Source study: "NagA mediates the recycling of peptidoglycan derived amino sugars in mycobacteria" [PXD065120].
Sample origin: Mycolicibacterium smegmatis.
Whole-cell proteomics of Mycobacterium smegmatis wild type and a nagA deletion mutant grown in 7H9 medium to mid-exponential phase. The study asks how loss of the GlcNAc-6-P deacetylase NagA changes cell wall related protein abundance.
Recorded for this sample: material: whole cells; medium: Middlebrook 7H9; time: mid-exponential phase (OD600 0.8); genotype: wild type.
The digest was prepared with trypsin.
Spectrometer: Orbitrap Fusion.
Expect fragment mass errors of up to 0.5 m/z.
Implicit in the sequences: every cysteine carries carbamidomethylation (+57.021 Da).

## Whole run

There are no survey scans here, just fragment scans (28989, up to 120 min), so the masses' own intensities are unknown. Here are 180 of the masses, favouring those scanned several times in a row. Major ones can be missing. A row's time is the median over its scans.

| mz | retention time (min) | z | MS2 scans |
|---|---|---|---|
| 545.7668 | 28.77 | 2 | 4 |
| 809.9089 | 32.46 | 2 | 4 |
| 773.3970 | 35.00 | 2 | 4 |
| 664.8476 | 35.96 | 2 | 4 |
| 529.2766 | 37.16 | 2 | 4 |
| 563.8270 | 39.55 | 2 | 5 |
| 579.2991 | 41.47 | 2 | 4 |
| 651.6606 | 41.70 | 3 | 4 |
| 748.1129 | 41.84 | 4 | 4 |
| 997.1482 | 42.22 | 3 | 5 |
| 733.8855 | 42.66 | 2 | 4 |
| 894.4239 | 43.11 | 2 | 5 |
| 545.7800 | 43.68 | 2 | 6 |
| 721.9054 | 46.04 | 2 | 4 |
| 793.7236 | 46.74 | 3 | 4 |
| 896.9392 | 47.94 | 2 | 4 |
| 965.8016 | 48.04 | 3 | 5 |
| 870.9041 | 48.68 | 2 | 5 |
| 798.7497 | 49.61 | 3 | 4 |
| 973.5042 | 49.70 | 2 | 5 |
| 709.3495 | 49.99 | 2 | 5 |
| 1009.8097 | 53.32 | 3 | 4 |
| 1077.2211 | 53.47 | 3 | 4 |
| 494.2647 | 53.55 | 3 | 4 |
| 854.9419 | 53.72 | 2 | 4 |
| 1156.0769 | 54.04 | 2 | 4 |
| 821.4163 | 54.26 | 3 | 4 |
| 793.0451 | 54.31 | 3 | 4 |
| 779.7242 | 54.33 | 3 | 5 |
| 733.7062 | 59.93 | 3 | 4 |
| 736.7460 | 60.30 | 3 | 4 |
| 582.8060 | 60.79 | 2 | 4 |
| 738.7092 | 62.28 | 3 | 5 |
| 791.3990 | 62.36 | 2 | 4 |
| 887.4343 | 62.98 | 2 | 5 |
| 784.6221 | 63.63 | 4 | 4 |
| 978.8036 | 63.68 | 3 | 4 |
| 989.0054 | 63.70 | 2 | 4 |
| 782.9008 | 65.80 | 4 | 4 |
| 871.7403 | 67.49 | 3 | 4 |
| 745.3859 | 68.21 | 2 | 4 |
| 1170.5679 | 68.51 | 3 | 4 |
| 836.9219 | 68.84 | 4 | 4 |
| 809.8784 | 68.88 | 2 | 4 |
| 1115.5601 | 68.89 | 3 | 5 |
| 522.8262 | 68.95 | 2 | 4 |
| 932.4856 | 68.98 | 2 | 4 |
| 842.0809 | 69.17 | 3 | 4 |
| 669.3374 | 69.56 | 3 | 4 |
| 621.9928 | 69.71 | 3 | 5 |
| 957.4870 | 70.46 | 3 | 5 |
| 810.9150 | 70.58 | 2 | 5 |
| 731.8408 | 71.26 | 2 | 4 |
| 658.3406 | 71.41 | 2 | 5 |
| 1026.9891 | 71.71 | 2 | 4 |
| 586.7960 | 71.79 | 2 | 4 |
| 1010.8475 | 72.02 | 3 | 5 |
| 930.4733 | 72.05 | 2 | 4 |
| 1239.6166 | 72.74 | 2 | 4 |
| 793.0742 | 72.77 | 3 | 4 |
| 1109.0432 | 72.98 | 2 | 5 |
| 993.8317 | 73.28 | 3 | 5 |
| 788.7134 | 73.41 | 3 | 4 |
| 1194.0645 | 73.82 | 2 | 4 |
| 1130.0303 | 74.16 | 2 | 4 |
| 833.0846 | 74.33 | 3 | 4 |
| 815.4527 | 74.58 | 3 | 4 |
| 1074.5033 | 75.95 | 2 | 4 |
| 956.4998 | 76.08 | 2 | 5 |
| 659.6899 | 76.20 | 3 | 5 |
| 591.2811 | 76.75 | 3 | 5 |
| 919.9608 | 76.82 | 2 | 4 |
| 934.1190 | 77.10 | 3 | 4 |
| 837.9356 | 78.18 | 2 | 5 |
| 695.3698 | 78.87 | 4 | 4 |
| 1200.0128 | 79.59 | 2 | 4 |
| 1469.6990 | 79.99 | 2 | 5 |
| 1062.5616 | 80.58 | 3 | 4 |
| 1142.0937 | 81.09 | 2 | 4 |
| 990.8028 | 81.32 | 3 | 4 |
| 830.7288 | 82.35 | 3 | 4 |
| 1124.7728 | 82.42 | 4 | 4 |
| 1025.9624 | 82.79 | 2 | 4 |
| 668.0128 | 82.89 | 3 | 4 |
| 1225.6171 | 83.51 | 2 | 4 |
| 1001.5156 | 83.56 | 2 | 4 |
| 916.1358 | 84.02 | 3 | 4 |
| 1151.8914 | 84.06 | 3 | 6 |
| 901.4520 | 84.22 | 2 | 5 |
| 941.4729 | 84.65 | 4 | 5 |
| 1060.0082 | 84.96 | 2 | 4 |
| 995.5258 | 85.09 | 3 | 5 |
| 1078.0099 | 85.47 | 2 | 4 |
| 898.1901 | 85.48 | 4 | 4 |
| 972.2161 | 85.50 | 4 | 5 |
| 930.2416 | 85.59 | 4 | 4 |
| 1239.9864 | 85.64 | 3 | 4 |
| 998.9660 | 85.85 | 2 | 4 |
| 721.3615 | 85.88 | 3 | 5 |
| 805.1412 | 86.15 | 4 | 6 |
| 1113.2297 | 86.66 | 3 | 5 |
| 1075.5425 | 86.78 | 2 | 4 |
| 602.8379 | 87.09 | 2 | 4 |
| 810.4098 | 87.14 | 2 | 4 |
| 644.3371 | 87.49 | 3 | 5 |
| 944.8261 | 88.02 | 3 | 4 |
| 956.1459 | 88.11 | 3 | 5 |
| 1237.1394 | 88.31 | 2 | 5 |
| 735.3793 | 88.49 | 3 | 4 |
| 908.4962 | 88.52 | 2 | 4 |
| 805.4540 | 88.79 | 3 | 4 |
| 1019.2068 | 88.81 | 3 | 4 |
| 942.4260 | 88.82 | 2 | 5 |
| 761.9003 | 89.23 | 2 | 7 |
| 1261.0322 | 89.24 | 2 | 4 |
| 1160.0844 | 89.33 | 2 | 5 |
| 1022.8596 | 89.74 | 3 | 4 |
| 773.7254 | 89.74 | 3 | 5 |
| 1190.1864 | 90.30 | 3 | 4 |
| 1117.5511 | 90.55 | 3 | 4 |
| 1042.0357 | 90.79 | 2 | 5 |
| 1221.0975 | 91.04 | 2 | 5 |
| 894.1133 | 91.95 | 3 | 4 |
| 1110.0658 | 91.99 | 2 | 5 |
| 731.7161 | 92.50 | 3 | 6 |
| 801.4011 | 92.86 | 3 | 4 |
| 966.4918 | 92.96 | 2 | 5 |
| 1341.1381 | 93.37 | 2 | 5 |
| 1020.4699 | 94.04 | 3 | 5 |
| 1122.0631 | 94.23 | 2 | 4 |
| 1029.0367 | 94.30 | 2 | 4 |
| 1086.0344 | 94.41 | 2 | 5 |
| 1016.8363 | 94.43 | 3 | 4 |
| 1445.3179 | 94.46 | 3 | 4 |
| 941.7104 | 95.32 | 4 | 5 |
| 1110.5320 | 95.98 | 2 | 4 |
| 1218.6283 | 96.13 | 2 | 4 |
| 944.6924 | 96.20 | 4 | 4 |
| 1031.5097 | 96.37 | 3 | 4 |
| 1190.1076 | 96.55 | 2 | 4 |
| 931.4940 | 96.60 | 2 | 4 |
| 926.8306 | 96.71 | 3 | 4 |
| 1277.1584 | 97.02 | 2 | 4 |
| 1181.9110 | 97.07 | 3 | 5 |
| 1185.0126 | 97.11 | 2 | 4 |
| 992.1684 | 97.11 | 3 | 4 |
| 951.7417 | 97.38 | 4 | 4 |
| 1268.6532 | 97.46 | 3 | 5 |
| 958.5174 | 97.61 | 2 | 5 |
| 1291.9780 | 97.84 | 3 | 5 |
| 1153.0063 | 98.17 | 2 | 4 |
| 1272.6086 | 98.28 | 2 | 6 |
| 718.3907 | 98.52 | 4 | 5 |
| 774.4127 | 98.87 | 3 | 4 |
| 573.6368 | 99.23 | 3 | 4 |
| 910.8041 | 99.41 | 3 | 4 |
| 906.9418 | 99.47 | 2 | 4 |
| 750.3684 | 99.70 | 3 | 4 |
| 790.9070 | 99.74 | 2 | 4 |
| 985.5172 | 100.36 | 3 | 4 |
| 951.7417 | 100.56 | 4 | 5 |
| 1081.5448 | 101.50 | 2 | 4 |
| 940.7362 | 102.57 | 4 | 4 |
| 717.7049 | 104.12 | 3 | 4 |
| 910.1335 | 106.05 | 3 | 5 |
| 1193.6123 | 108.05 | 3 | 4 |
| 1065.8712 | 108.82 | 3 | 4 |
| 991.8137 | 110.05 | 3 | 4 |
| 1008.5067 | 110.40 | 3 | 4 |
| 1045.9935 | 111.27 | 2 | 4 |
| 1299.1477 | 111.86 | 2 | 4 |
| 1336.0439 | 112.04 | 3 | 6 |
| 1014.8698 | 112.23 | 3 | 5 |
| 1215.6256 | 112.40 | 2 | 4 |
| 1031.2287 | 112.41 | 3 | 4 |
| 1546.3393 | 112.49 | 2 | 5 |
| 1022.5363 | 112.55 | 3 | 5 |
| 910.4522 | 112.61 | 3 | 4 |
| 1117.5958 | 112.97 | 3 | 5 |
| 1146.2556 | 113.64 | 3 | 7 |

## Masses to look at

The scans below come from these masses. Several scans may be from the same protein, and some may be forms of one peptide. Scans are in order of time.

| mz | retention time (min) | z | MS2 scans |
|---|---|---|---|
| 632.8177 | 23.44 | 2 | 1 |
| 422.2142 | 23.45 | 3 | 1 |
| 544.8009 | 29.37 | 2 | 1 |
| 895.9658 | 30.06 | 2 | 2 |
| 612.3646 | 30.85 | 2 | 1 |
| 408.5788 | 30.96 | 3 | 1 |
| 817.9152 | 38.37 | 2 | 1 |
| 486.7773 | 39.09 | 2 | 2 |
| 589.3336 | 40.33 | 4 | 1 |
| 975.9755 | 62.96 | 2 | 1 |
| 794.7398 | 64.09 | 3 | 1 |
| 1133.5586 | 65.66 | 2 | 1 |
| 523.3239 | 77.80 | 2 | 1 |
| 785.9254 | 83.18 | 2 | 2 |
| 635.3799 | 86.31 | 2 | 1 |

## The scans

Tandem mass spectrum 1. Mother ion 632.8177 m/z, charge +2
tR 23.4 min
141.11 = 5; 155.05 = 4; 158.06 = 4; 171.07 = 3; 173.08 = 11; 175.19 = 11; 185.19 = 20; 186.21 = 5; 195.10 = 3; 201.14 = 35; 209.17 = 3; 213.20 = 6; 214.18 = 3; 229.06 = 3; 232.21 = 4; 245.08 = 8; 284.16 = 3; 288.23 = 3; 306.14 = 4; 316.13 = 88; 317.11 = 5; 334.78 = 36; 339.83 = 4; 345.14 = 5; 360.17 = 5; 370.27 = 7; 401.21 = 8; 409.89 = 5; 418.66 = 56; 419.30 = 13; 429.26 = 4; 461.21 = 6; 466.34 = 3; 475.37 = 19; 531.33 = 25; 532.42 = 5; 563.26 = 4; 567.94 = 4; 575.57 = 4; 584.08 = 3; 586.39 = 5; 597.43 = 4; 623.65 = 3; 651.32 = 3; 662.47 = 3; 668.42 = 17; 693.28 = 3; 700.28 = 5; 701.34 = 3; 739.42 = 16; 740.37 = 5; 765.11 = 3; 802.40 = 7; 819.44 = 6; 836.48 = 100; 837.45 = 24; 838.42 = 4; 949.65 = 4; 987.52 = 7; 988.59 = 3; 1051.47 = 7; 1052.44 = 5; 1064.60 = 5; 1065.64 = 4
Call: AEDLPAHGEAVR
P(correct): 99%
Protein: Histidinol dehydrogenase (hisD, A0QX81)
Peaks accounted for:
- y1-NH3, 158.06
- a2, 173.08
- y1, 175.19
- b2, 201.14
- a3, 288.23
- b3, 316.13
- y6 2+, 334.78
- y3, 345.14
- y7 2+, 370.27
- a4, 401.21
- y8 2+, 418.66
- b4, 429.26
- y9 2+, 475.37
- y5, 531.33
- y5 M+1, 532.42
- y6-NH3, 651.32
- y6, 668.42
- y7, 739.42
- y7 M+1, 740.37
- y8-NH3, 819.44
- y8, 836.48
- y8 M+1, 837.45
- y9, 949.65
- y10, 1064.60
- y10 M+1, 1065.64

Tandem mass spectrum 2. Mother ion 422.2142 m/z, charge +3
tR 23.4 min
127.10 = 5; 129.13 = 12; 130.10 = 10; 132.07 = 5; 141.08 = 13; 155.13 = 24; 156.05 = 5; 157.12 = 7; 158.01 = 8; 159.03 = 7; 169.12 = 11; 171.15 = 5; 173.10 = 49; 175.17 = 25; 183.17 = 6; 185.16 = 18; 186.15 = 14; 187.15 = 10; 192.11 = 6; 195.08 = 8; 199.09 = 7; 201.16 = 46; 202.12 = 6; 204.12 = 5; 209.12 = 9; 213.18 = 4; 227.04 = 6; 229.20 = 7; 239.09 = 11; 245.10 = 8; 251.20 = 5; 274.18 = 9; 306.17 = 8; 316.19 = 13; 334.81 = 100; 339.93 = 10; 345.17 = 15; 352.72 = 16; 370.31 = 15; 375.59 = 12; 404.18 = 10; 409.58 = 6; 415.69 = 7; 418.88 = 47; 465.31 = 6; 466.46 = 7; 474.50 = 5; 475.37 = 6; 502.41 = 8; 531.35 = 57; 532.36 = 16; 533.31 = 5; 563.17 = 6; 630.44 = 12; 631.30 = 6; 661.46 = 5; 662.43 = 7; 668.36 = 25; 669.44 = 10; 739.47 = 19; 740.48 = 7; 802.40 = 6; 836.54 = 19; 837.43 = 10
The same neutral mass as scan 1, at another charge and at about the same time. Shared peaks include scan 1's y5, y6, y6 2+, y7, y7 2+, y8, y8 2+ and y9 2+.
Call: AEDLPAHGEAVR
P(correct): 99%
Protein: Histidinol dehydrogenase (hisD, A0QX81)
Peaks accounted for:
- y1-H2O, 157.12
- a2, 173.10
- y1, 175.17
- b2-H2O, 183.17
- b2, 201.16
- y2, 274.18
- b3, 316.19
- y6 2+, 334.81
- y3, 345.17
- y7 2+, 370.31
- y8 2+, 418.88
- y9 2+, 475.37
- y5, 531.35
- y5 M+1, 532.36
- y6, 668.36
- y6 M+1, 669.44
- y7, 739.47
- y7 M+1, 740.48
- y8, 836.54
- y8 M+1, 837.43

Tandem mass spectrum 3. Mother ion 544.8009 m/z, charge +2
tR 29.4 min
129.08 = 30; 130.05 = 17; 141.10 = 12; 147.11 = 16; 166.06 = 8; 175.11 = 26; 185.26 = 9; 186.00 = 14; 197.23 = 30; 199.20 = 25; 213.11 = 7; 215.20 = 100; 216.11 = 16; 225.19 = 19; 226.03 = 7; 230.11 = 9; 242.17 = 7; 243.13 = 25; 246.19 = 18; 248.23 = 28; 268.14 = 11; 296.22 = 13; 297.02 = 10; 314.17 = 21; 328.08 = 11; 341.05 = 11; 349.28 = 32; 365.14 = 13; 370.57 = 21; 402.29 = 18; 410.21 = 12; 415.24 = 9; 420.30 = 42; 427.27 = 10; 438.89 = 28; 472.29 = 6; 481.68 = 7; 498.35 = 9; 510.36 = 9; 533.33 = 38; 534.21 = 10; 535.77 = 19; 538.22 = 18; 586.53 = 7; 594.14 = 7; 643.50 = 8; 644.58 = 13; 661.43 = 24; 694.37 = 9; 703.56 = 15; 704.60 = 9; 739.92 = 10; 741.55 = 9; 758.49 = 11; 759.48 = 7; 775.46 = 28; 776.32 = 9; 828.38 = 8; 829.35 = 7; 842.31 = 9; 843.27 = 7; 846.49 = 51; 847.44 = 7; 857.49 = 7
Call: ELANQLATTK
P(correct): 99%
Protein: Histidinol dehydrogenase (hisD, A0QX81)
Peaks accounted for:
- y1-H2O, 129.08
- y1, 147.11
- a2, 215.20
- b2-H2O, 225.19
- b2, 243.13
- y2, 248.23
- b3-H2O, 296.22
- b3, 314.17
- y3, 349.28
- y4-H2O, 402.29
- b4-H2O, 410.21
- y4, 420.30
- y5, 533.33
- y5 M+1, 534.21
- precursor-H2O 2+, 535.77
- b5-H2O, 538.22
- y6-H2O, 643.50
- y6, 661.43
- y7, 775.46
- y7 M+1, 776.32
- y8-H2O, 828.38
- y8, 846.49
- y8 M+1, 847.44

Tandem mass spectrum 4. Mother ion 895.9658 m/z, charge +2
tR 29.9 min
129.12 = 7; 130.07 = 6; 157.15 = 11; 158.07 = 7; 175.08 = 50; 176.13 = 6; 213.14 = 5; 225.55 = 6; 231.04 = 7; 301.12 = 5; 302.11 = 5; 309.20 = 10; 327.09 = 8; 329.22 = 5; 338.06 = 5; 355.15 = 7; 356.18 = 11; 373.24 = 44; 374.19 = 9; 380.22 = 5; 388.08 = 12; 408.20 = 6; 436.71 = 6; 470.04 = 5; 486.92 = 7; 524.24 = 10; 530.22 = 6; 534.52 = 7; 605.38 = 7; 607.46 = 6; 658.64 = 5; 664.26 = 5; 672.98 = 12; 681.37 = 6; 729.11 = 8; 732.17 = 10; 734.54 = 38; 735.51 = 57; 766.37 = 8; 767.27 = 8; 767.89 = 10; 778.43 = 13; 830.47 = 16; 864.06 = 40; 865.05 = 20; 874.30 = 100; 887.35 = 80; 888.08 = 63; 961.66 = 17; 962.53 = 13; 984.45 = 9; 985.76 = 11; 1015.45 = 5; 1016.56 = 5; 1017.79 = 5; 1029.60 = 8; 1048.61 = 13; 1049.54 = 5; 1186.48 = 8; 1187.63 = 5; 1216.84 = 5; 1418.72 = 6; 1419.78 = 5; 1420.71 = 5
Call: RTDTTTTLAPGATVTER
P(correct): 90%
Protein: Histidinol dehydrogenase (hisD, A0QX81)
Peaks accounted for:
- a1, 129.12
- y1-H2O, 157.15
- y1, 175.08
- b3-H2O, 355.15
- b3-NH3, 356.18
- b3, 373.24
- b3 M+1, 374.19
- y3-NH3, 388.08
- y5, 605.38
- y15 2+, 767.89
- y8, 830.47
- precursor-H2O 2+, 887.35
- b9, 961.66
- b9 M+1, 962.53
- b12, 1186.48
- b12 M+1, 1187.63
- y12, 1216.84
- y14, 1418.72
- y14 M+1, 1419.78

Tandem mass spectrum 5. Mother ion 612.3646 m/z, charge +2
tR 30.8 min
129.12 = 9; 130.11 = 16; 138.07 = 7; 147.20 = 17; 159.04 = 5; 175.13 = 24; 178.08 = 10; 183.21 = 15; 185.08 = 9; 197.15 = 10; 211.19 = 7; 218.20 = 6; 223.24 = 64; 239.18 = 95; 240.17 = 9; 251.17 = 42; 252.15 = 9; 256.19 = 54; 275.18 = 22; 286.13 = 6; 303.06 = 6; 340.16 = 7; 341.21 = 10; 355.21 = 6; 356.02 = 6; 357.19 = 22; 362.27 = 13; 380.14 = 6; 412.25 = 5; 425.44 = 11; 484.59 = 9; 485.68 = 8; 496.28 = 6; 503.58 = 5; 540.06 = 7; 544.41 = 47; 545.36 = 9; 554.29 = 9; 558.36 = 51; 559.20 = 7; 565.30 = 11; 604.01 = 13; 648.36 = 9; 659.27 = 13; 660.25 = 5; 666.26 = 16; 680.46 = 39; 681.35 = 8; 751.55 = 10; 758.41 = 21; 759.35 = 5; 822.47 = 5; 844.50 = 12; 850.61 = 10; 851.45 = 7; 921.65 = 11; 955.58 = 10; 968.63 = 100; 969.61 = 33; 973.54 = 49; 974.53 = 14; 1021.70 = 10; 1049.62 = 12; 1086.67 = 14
Call: VRPIVDAVAQR
P(correct): 99%
Protein: Histidinol dehydrogenase (hisD, A0QX81)
Peaks accounted for:
- y1, 175.13
- b2-NH3, 239.18
- b2, 256.19
- y2-NH3, 286.13
- y2, 303.06
- y3-NH3, 357.19
- y5, 544.41
- y5 M+1, 545.36
- b5, 565.30
- y6, 659.27
- y6 M+1, 660.25
- b6, 680.46
- b6 M+1, 681.35
- b7, 751.55
- y7, 758.41
- y7 M+1, 759.35
- a8, 822.47
- b8, 850.61
- b8 M+1, 851.45
- b9, 921.65
- y9, 968.63
- y9 M+1, 969.61
- b10, 1049.62

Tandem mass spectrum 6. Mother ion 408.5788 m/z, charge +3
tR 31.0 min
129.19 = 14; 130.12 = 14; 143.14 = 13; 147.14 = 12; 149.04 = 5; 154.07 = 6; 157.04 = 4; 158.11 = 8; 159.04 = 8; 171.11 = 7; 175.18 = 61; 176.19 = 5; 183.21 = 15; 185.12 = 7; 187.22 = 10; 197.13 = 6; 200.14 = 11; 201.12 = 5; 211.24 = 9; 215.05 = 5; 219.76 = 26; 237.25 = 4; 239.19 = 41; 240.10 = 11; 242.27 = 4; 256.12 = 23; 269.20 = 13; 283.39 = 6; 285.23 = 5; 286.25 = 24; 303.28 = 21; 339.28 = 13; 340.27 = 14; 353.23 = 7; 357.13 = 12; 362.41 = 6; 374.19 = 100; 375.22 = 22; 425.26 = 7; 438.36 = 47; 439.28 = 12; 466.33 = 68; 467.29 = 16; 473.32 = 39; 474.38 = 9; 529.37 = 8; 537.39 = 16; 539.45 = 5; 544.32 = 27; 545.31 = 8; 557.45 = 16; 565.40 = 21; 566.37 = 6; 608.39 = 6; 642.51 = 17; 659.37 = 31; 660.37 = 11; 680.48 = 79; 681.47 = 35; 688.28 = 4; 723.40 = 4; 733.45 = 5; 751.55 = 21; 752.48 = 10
Same neutral mass as scan 5, at another charge and at about the same time. Recurring here: scan 5's b2, b5, b6, b7, y1, y2, y5 and y6.
Call: VRPIVDAVAQR
P(correct): 99%
Protein: Histidinol dehydrogenase (hisD, A0QX81)
Peaks accounted for:
- y1-NH3, 158.11
- y1, 175.18
- y4 2+, 237.25
- b2-NH3, 239.19
- b2, 256.12
- b5 2+, 283.39
- y2-H2O, 285.23
- y2, 303.28
- b3, 353.23
- y3, 374.19
- y3 M+1, 375.22
- a4, 438.36
- b4, 466.33
- b4 M+1, 467.29
- y4, 473.32
- y4 M+1, 474.38
- y5, 544.32
- y5 M+1, 545.31
- b5, 565.40
- b5 M+1, 566.37
- y6, 659.37
- y6 M+1, 660.37
- b6, 680.48
- b6 M+1, 681.47
- b7-H2O, 733.45
- b7, 751.55
- b7 M+1, 752.48

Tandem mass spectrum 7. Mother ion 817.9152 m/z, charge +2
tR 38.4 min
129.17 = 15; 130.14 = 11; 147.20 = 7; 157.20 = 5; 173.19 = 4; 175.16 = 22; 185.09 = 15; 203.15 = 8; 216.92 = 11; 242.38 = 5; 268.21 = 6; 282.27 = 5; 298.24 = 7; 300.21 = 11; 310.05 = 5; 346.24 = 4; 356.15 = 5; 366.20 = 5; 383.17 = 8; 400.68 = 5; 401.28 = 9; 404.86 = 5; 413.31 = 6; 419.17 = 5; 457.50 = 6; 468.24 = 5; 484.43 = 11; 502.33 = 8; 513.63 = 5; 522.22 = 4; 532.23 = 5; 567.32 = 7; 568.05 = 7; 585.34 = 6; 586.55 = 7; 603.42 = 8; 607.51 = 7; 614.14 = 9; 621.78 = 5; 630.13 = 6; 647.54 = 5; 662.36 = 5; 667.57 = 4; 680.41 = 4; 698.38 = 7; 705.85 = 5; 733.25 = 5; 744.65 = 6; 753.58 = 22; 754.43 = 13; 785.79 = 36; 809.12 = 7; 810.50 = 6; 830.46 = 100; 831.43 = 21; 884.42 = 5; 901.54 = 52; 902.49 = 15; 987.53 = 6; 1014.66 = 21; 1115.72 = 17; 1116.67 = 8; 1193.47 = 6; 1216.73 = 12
Against scan 4, the neutral mass is about 156.10 Da lighter. The peaks in common include that scan's y1, y8 and y12.
Call: TDTTTTLAPGATVTER
P(correct): 99%
Protein: Histidinol dehydrogenase (hisD, A0QX81)
Peaks accounted for:
- y1-H2O, 157.20
- y1, 175.16
- b3-H2O, 300.21
- b4-H2O, 401.28
- b4, 419.17
- b5-H2O, 502.33
- b6-H2O, 603.42
- precursor-H2O 2+, 809.12
- y8, 830.46
- y8 M+1, 831.43
- y9, 901.54
- y10, 1014.66
- y11, 1115.72
- y11 M+1, 1116.67
- y12, 1216.73

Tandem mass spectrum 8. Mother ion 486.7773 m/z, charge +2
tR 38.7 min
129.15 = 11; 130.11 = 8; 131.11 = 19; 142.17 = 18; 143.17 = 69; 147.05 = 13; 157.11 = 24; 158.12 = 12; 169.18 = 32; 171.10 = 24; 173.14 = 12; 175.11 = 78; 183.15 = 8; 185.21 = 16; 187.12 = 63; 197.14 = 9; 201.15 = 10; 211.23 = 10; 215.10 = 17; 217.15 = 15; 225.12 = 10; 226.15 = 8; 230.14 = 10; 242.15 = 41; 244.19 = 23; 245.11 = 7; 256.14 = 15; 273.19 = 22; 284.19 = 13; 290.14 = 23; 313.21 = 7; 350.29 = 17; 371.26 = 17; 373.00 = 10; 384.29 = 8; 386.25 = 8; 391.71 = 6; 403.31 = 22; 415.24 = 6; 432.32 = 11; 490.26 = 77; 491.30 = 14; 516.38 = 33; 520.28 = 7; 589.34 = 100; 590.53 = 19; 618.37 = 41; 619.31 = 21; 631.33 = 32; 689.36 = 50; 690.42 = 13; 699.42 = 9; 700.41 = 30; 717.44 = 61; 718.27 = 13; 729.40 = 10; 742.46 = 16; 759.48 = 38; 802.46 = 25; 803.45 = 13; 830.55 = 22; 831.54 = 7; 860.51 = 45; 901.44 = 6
Call: AALQVSIDR
P(correct): 99%
Protein: Histidinol dehydrogenase (hisD, A0QX81)
Peaks accounted for:
- b2, 143.17
- y1-H2O, 157.11
- y1, 175.11
- b3, 256.14
- y2-NH3, 273.19
- y2, 290.14
- b4, 384.29
- y3-NH3, 386.25
- y3, 403.31
- y4, 490.26
- y4 M+1, 491.30
- y5, 589.34
- y5 M+1, 590.53
- y6-H2O, 699.42
- y6, 717.44
- y6 M+1, 718.27
- y7, 830.55
- y7 M+1, 831.54
- y8, 901.44

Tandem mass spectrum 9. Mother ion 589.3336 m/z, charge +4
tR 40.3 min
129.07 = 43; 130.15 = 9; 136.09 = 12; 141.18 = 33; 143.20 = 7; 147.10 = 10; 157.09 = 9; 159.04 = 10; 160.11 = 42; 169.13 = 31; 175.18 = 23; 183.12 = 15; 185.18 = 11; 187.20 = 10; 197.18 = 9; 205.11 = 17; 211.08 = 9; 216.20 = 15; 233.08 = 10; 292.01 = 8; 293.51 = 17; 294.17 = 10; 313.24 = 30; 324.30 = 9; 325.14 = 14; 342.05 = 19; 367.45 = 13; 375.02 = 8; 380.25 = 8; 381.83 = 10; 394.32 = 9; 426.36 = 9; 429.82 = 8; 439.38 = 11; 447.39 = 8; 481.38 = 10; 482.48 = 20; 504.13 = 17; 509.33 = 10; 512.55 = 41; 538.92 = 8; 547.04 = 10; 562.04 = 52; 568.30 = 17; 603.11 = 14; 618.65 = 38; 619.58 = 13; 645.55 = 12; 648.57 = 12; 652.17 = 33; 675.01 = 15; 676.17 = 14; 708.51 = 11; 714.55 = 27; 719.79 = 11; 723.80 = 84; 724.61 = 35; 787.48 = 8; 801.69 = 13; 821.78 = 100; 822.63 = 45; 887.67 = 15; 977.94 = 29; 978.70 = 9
Call: MTPAPSKPVPILVGGHADAALRR
P(correct): 99%
Protein: Luciferase-like domain-containing protein (MSMEG5533, A4ZHT5)
Peaks accounted for:
- y1, 175.18
- a2, 205.11
- b2, 233.08
- y2-H2O, 313.24
- y3-H2O, 426.36
- y10 2+, 512.55
- y11 2+, 562.04
- y12 2+, 618.65
- y19 3+, 652.17
- y13 2+, 675.01
- b15-H2O 2+ or y14-H2O 2+, 714.55
- y14 2+ or b15 2+, 723.80
- y16 2+, 821.78
- y19 2+, 977.94

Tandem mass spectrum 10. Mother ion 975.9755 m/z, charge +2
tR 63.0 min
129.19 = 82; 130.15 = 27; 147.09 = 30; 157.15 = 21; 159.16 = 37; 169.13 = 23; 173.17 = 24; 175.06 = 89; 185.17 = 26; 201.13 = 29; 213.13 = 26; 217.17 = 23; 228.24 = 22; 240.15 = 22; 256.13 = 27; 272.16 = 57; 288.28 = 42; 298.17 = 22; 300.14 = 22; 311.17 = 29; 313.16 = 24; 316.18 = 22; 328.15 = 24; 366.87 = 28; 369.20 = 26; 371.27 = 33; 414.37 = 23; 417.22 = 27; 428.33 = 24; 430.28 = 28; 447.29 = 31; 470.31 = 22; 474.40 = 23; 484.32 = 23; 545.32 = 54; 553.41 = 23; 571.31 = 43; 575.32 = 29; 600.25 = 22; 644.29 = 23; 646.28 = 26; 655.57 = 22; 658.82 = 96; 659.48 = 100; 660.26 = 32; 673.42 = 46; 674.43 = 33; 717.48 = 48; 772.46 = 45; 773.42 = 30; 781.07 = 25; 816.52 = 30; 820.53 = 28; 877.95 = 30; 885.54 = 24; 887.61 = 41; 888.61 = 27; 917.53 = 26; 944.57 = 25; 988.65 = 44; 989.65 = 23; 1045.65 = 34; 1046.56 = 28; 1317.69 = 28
Call: TATDEAVQM(+15.99)ATVAAQAAASK
P(correct): 90%
Protein: Ribosomal silencing factor RsfS (rsfS, I7G5K3)
Peaks accounted for:
- y1-H2O, 129.19
- y1, 147.09
- b2, 173.17
- y2-NH3, 217.17
- b3-H2O, 256.13
- b4-H2O, 371.27
- y5-NH3, 430.28
- y5, 447.29
- b6-H2O, 571.31
- y6, 575.32
- y7, 646.28
- y8, 717.48
- y9, 816.52
- y10, 917.53
- y11, 988.65
- y11 M+1, 989.65

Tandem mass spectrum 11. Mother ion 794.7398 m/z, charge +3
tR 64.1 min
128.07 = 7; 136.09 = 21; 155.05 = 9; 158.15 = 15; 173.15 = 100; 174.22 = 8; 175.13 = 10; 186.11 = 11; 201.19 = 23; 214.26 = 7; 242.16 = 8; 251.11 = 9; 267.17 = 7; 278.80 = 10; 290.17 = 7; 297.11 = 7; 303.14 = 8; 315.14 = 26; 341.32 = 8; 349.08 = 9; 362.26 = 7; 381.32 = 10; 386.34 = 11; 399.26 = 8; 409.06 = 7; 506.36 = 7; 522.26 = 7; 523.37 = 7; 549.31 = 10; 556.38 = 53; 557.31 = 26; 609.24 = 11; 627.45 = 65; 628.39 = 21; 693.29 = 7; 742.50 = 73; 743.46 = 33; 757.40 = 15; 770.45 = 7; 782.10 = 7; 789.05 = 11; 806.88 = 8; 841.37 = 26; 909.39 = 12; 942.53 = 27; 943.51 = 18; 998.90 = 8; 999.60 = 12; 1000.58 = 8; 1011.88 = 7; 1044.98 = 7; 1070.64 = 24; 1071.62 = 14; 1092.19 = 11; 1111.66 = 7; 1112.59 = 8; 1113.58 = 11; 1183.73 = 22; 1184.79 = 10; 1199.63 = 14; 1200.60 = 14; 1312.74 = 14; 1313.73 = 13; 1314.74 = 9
Call: TVNAYAAEHLEIQTVDAPGVAGR
P(correct): 99%
Protein: Histidinol dehydrogenase (hisD, A0QX81)
Peaks accounted for:
- Imm-Y, 136.09
- y1-NH3 or b3 2+, 158.15
- a2, 173.15
- y1, 175.13
- b2, 201.19
- y2-H2O, 214.26
- y6 2+, 278.80
- y3, 303.14
- b3, 315.14
- b4, 386.34
- b5, 549.31
- y6, 556.38
- y7, 627.45
- y7 M+1, 628.39
- y8, 742.50
- y8 M+1, 743.46
- y15 2+, 782.10
- precursor-H2O 3+, 789.05
- y9, 841.37
- y10, 942.53
- y10 M+1, 943.51
- y11 or b10, 1070.64
- y12, 1183.73
- y12 M+1, 1184.79
- b11, 1199.63
- y13 or b12, 1312.74

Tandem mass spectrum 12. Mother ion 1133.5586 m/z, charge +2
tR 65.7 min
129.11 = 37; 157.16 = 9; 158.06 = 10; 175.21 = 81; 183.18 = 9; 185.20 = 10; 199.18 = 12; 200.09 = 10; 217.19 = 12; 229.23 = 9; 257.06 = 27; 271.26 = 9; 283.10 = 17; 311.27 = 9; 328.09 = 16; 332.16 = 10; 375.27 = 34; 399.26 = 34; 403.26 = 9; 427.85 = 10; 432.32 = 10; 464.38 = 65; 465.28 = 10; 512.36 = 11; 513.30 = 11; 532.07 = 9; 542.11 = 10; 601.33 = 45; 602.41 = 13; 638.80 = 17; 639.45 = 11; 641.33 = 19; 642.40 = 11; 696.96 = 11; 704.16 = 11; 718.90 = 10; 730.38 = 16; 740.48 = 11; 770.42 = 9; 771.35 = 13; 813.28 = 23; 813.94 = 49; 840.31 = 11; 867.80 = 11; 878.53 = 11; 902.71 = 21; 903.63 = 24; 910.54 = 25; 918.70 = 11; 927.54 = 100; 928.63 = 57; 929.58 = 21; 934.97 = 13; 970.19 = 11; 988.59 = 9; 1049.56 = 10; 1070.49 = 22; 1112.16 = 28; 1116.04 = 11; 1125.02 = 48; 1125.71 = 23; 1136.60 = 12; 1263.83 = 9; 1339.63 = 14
Call: GAQAALEYGESFDGIRPETVR
P(correct): 99%
Protein: Histidinol dehydrogenase (hisD, A0QX81)
Peaks accounted for:
- b2, 129.11
- y1-H2O, 157.16
- y1, 175.21
- a3, 229.23
- b3, 257.06
- b4, 328.09
- y3, 375.27
- b5, 399.26
- b6, 512.36
- y5, 601.33
- y5 M+1, 602.41
- y11 2+, 638.80
- b7, 641.33
- y8-NH3, 910.54
- y8, 927.54
- y8 M+1, 928.63
- y17 2+, 970.19
- b13, 1339.63

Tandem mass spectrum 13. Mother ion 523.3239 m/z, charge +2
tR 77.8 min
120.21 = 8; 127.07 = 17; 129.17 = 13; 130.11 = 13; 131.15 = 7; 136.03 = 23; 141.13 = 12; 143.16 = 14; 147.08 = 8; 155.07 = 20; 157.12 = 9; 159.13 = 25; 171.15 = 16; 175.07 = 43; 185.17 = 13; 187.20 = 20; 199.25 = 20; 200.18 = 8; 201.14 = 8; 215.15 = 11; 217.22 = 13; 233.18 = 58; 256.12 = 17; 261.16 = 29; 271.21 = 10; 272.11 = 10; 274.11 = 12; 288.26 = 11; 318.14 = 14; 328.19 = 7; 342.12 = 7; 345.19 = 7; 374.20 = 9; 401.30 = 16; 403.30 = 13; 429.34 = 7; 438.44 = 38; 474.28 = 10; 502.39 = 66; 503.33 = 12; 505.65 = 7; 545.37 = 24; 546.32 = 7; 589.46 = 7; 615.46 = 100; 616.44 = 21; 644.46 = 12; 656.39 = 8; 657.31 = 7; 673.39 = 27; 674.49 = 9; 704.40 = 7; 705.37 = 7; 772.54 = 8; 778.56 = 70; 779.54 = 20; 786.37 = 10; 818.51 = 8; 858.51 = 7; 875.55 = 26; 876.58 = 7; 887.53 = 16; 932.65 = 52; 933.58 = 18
Call: IGPYLTLLR
P(correct): 99%
Protein: PadR-like family transcriptional regulator (MSMEI_6427, I7FVB3)
Peaks accounted for:
- Imm-Y, 136.03
- a2, 143.16
- y1-H2O, 157.12
- b2, 171.15
- y1, 175.07
- y2-NH3, 271.21
- y2, 288.26
- y3, 401.30
- a4, 403.30
- y7-H2O 2+, 429.34
- y7 2+, 438.44
- y4, 502.39
- y4 M+1, 503.33
- y5, 615.46
- y5 M+1, 616.44
- y6, 778.56
- y6 M+1, 779.54
- y7-NH3, 858.51
- y7, 875.55
- y7 M+1, 876.58
- y8, 932.65
- y8 M+1, 933.58

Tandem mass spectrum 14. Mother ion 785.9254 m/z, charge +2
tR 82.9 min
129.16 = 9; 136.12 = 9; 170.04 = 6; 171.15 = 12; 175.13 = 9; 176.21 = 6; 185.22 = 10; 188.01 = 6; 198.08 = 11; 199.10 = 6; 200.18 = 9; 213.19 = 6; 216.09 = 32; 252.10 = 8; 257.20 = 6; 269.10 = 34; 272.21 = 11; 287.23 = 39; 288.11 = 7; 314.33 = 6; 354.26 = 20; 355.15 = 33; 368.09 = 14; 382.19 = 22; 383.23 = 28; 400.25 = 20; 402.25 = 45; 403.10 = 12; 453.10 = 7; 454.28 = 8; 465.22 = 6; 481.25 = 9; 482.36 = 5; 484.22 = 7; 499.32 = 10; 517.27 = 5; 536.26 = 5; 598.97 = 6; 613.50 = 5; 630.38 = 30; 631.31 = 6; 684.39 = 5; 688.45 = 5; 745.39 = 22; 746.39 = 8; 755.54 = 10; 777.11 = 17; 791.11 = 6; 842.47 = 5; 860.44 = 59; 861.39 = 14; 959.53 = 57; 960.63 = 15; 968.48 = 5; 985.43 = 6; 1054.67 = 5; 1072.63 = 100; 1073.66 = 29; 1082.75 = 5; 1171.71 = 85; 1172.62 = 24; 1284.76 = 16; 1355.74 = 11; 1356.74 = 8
Call: QSAIVLVDDIDAGVR
P(correct): 99%
Protein: Histidinol dehydrogenase (hisD, A0QX81)
Peaks accounted for:
- y1, 175.13
- a2, 188.01
- b2-H2O, 198.08
- b2, 216.09
- y2-NH3, 257.20
- b3-H2O, 269.10
- b3, 287.23
- y3-NH3, 314.33
- b4-H2O, 382.19
- b4-NH3, 383.23
- b4, 400.25
- y4, 402.25
- y4 M+1, 403.10
- b5-H2O, 481.25
- b5, 499.32
- y5, 517.27
- y6-NH3, 613.50
- y6, 630.38
- y6 M+1, 631.31
- y7, 745.39
- y7 M+1, 746.39
- precursor-H2O 2+, 777.11
- y8-H2O, 842.47
- y8, 860.44
- y8 M+1, 861.39
- y9, 959.53
- y9 M+1, 960.63
- y10, 1072.63
- y10 M+1, 1073.66
- y11, 1171.71
- y11 M+1, 1172.62
- y12, 1284.76
- y13, 1355.74
- y13 M+1, 1356.74

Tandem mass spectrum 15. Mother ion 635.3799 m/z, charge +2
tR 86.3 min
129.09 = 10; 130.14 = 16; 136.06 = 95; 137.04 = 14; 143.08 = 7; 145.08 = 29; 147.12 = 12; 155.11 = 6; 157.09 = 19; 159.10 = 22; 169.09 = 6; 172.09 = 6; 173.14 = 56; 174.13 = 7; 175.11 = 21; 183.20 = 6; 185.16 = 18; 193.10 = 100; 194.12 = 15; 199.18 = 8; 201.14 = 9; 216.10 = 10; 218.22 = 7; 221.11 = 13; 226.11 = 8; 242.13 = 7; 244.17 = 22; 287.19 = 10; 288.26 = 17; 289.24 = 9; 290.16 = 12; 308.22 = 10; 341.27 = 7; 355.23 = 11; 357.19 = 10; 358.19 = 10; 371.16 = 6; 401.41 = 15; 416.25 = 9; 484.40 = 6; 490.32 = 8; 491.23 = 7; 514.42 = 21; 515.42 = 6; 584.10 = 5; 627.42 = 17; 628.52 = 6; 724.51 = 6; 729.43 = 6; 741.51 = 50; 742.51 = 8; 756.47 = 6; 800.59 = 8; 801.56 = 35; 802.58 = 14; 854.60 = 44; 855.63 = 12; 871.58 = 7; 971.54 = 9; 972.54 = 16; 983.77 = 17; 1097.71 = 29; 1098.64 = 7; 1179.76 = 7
Call: ALITAAAADLLAR
P(correct): 85%
Runners-up: AILGLPVDTTLR at M+1 (5%)
More than one peptide fits the precursor and some of the fragments.
Protein: DUF779 domain-containing protein (MSMEG_0901, A0QQW6)
Peaks accounted for (first sequence):
- a2 or y1-H2O, 157.09
- y1, 175.11
- b2, 185.16
- y3-H2O, 341.27
- a4, 371.16
- y7, 729.43
- y8, 800.59
- y9, 871.58
- y10, 972.54

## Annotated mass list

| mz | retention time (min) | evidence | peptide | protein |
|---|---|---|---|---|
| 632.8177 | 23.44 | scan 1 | AEDLPAHGEAVR | hisD |
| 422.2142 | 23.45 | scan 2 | AEDLPAHGEAVR | hisD |
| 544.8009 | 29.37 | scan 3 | ELANQLATTK | hisD |
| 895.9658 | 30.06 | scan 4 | RTDTTTTLAPGATVTER | hisD |
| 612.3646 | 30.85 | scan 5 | VRPIVDAVAQR | hisD |
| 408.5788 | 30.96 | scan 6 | VRPIVDAVAQR | hisD |
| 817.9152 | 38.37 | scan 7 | TDTTTTLAPGATVTER | hisD |
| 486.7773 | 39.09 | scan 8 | AALQVSIDR | hisD |
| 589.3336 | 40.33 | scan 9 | MTPAPSKPVPILVGGHADAALRR | Luciferase-like domain-containing protein (A4ZHT5) |
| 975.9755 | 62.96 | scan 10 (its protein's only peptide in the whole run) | TATDEAVQM(+15.99)ATVAAQAAASK | rsfS (rests on one peptide) |
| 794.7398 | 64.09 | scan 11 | TVNAYAAEHLEIQTVDAPGVAGR | hisD |
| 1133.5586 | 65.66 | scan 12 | GAQAALEYGESFDGIRPETVR | hisD |
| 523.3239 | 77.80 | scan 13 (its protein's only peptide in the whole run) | IGPYLTLLR | PadR-like family transcriptional regulator (I7FVB3) (rests on one peptide) |
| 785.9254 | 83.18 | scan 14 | QSAIVLVDDIDAGVR | hisD |
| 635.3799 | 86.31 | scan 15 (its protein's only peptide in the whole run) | ALITAAAADLLAR | DUF779 domain-containing protein (A0QQW6) (rests on one peptide) |

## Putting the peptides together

- Scans 1, 2, 3, 4, 5, 6, 7, 8, 11, 12 and 14: 9 peptides of Histidinol dehydrogenase (hisD, A0QX81). These scans cover residues 42-73, 92-100, 110-126, 298-307, 320-357 and 429-440 of its 445 residues.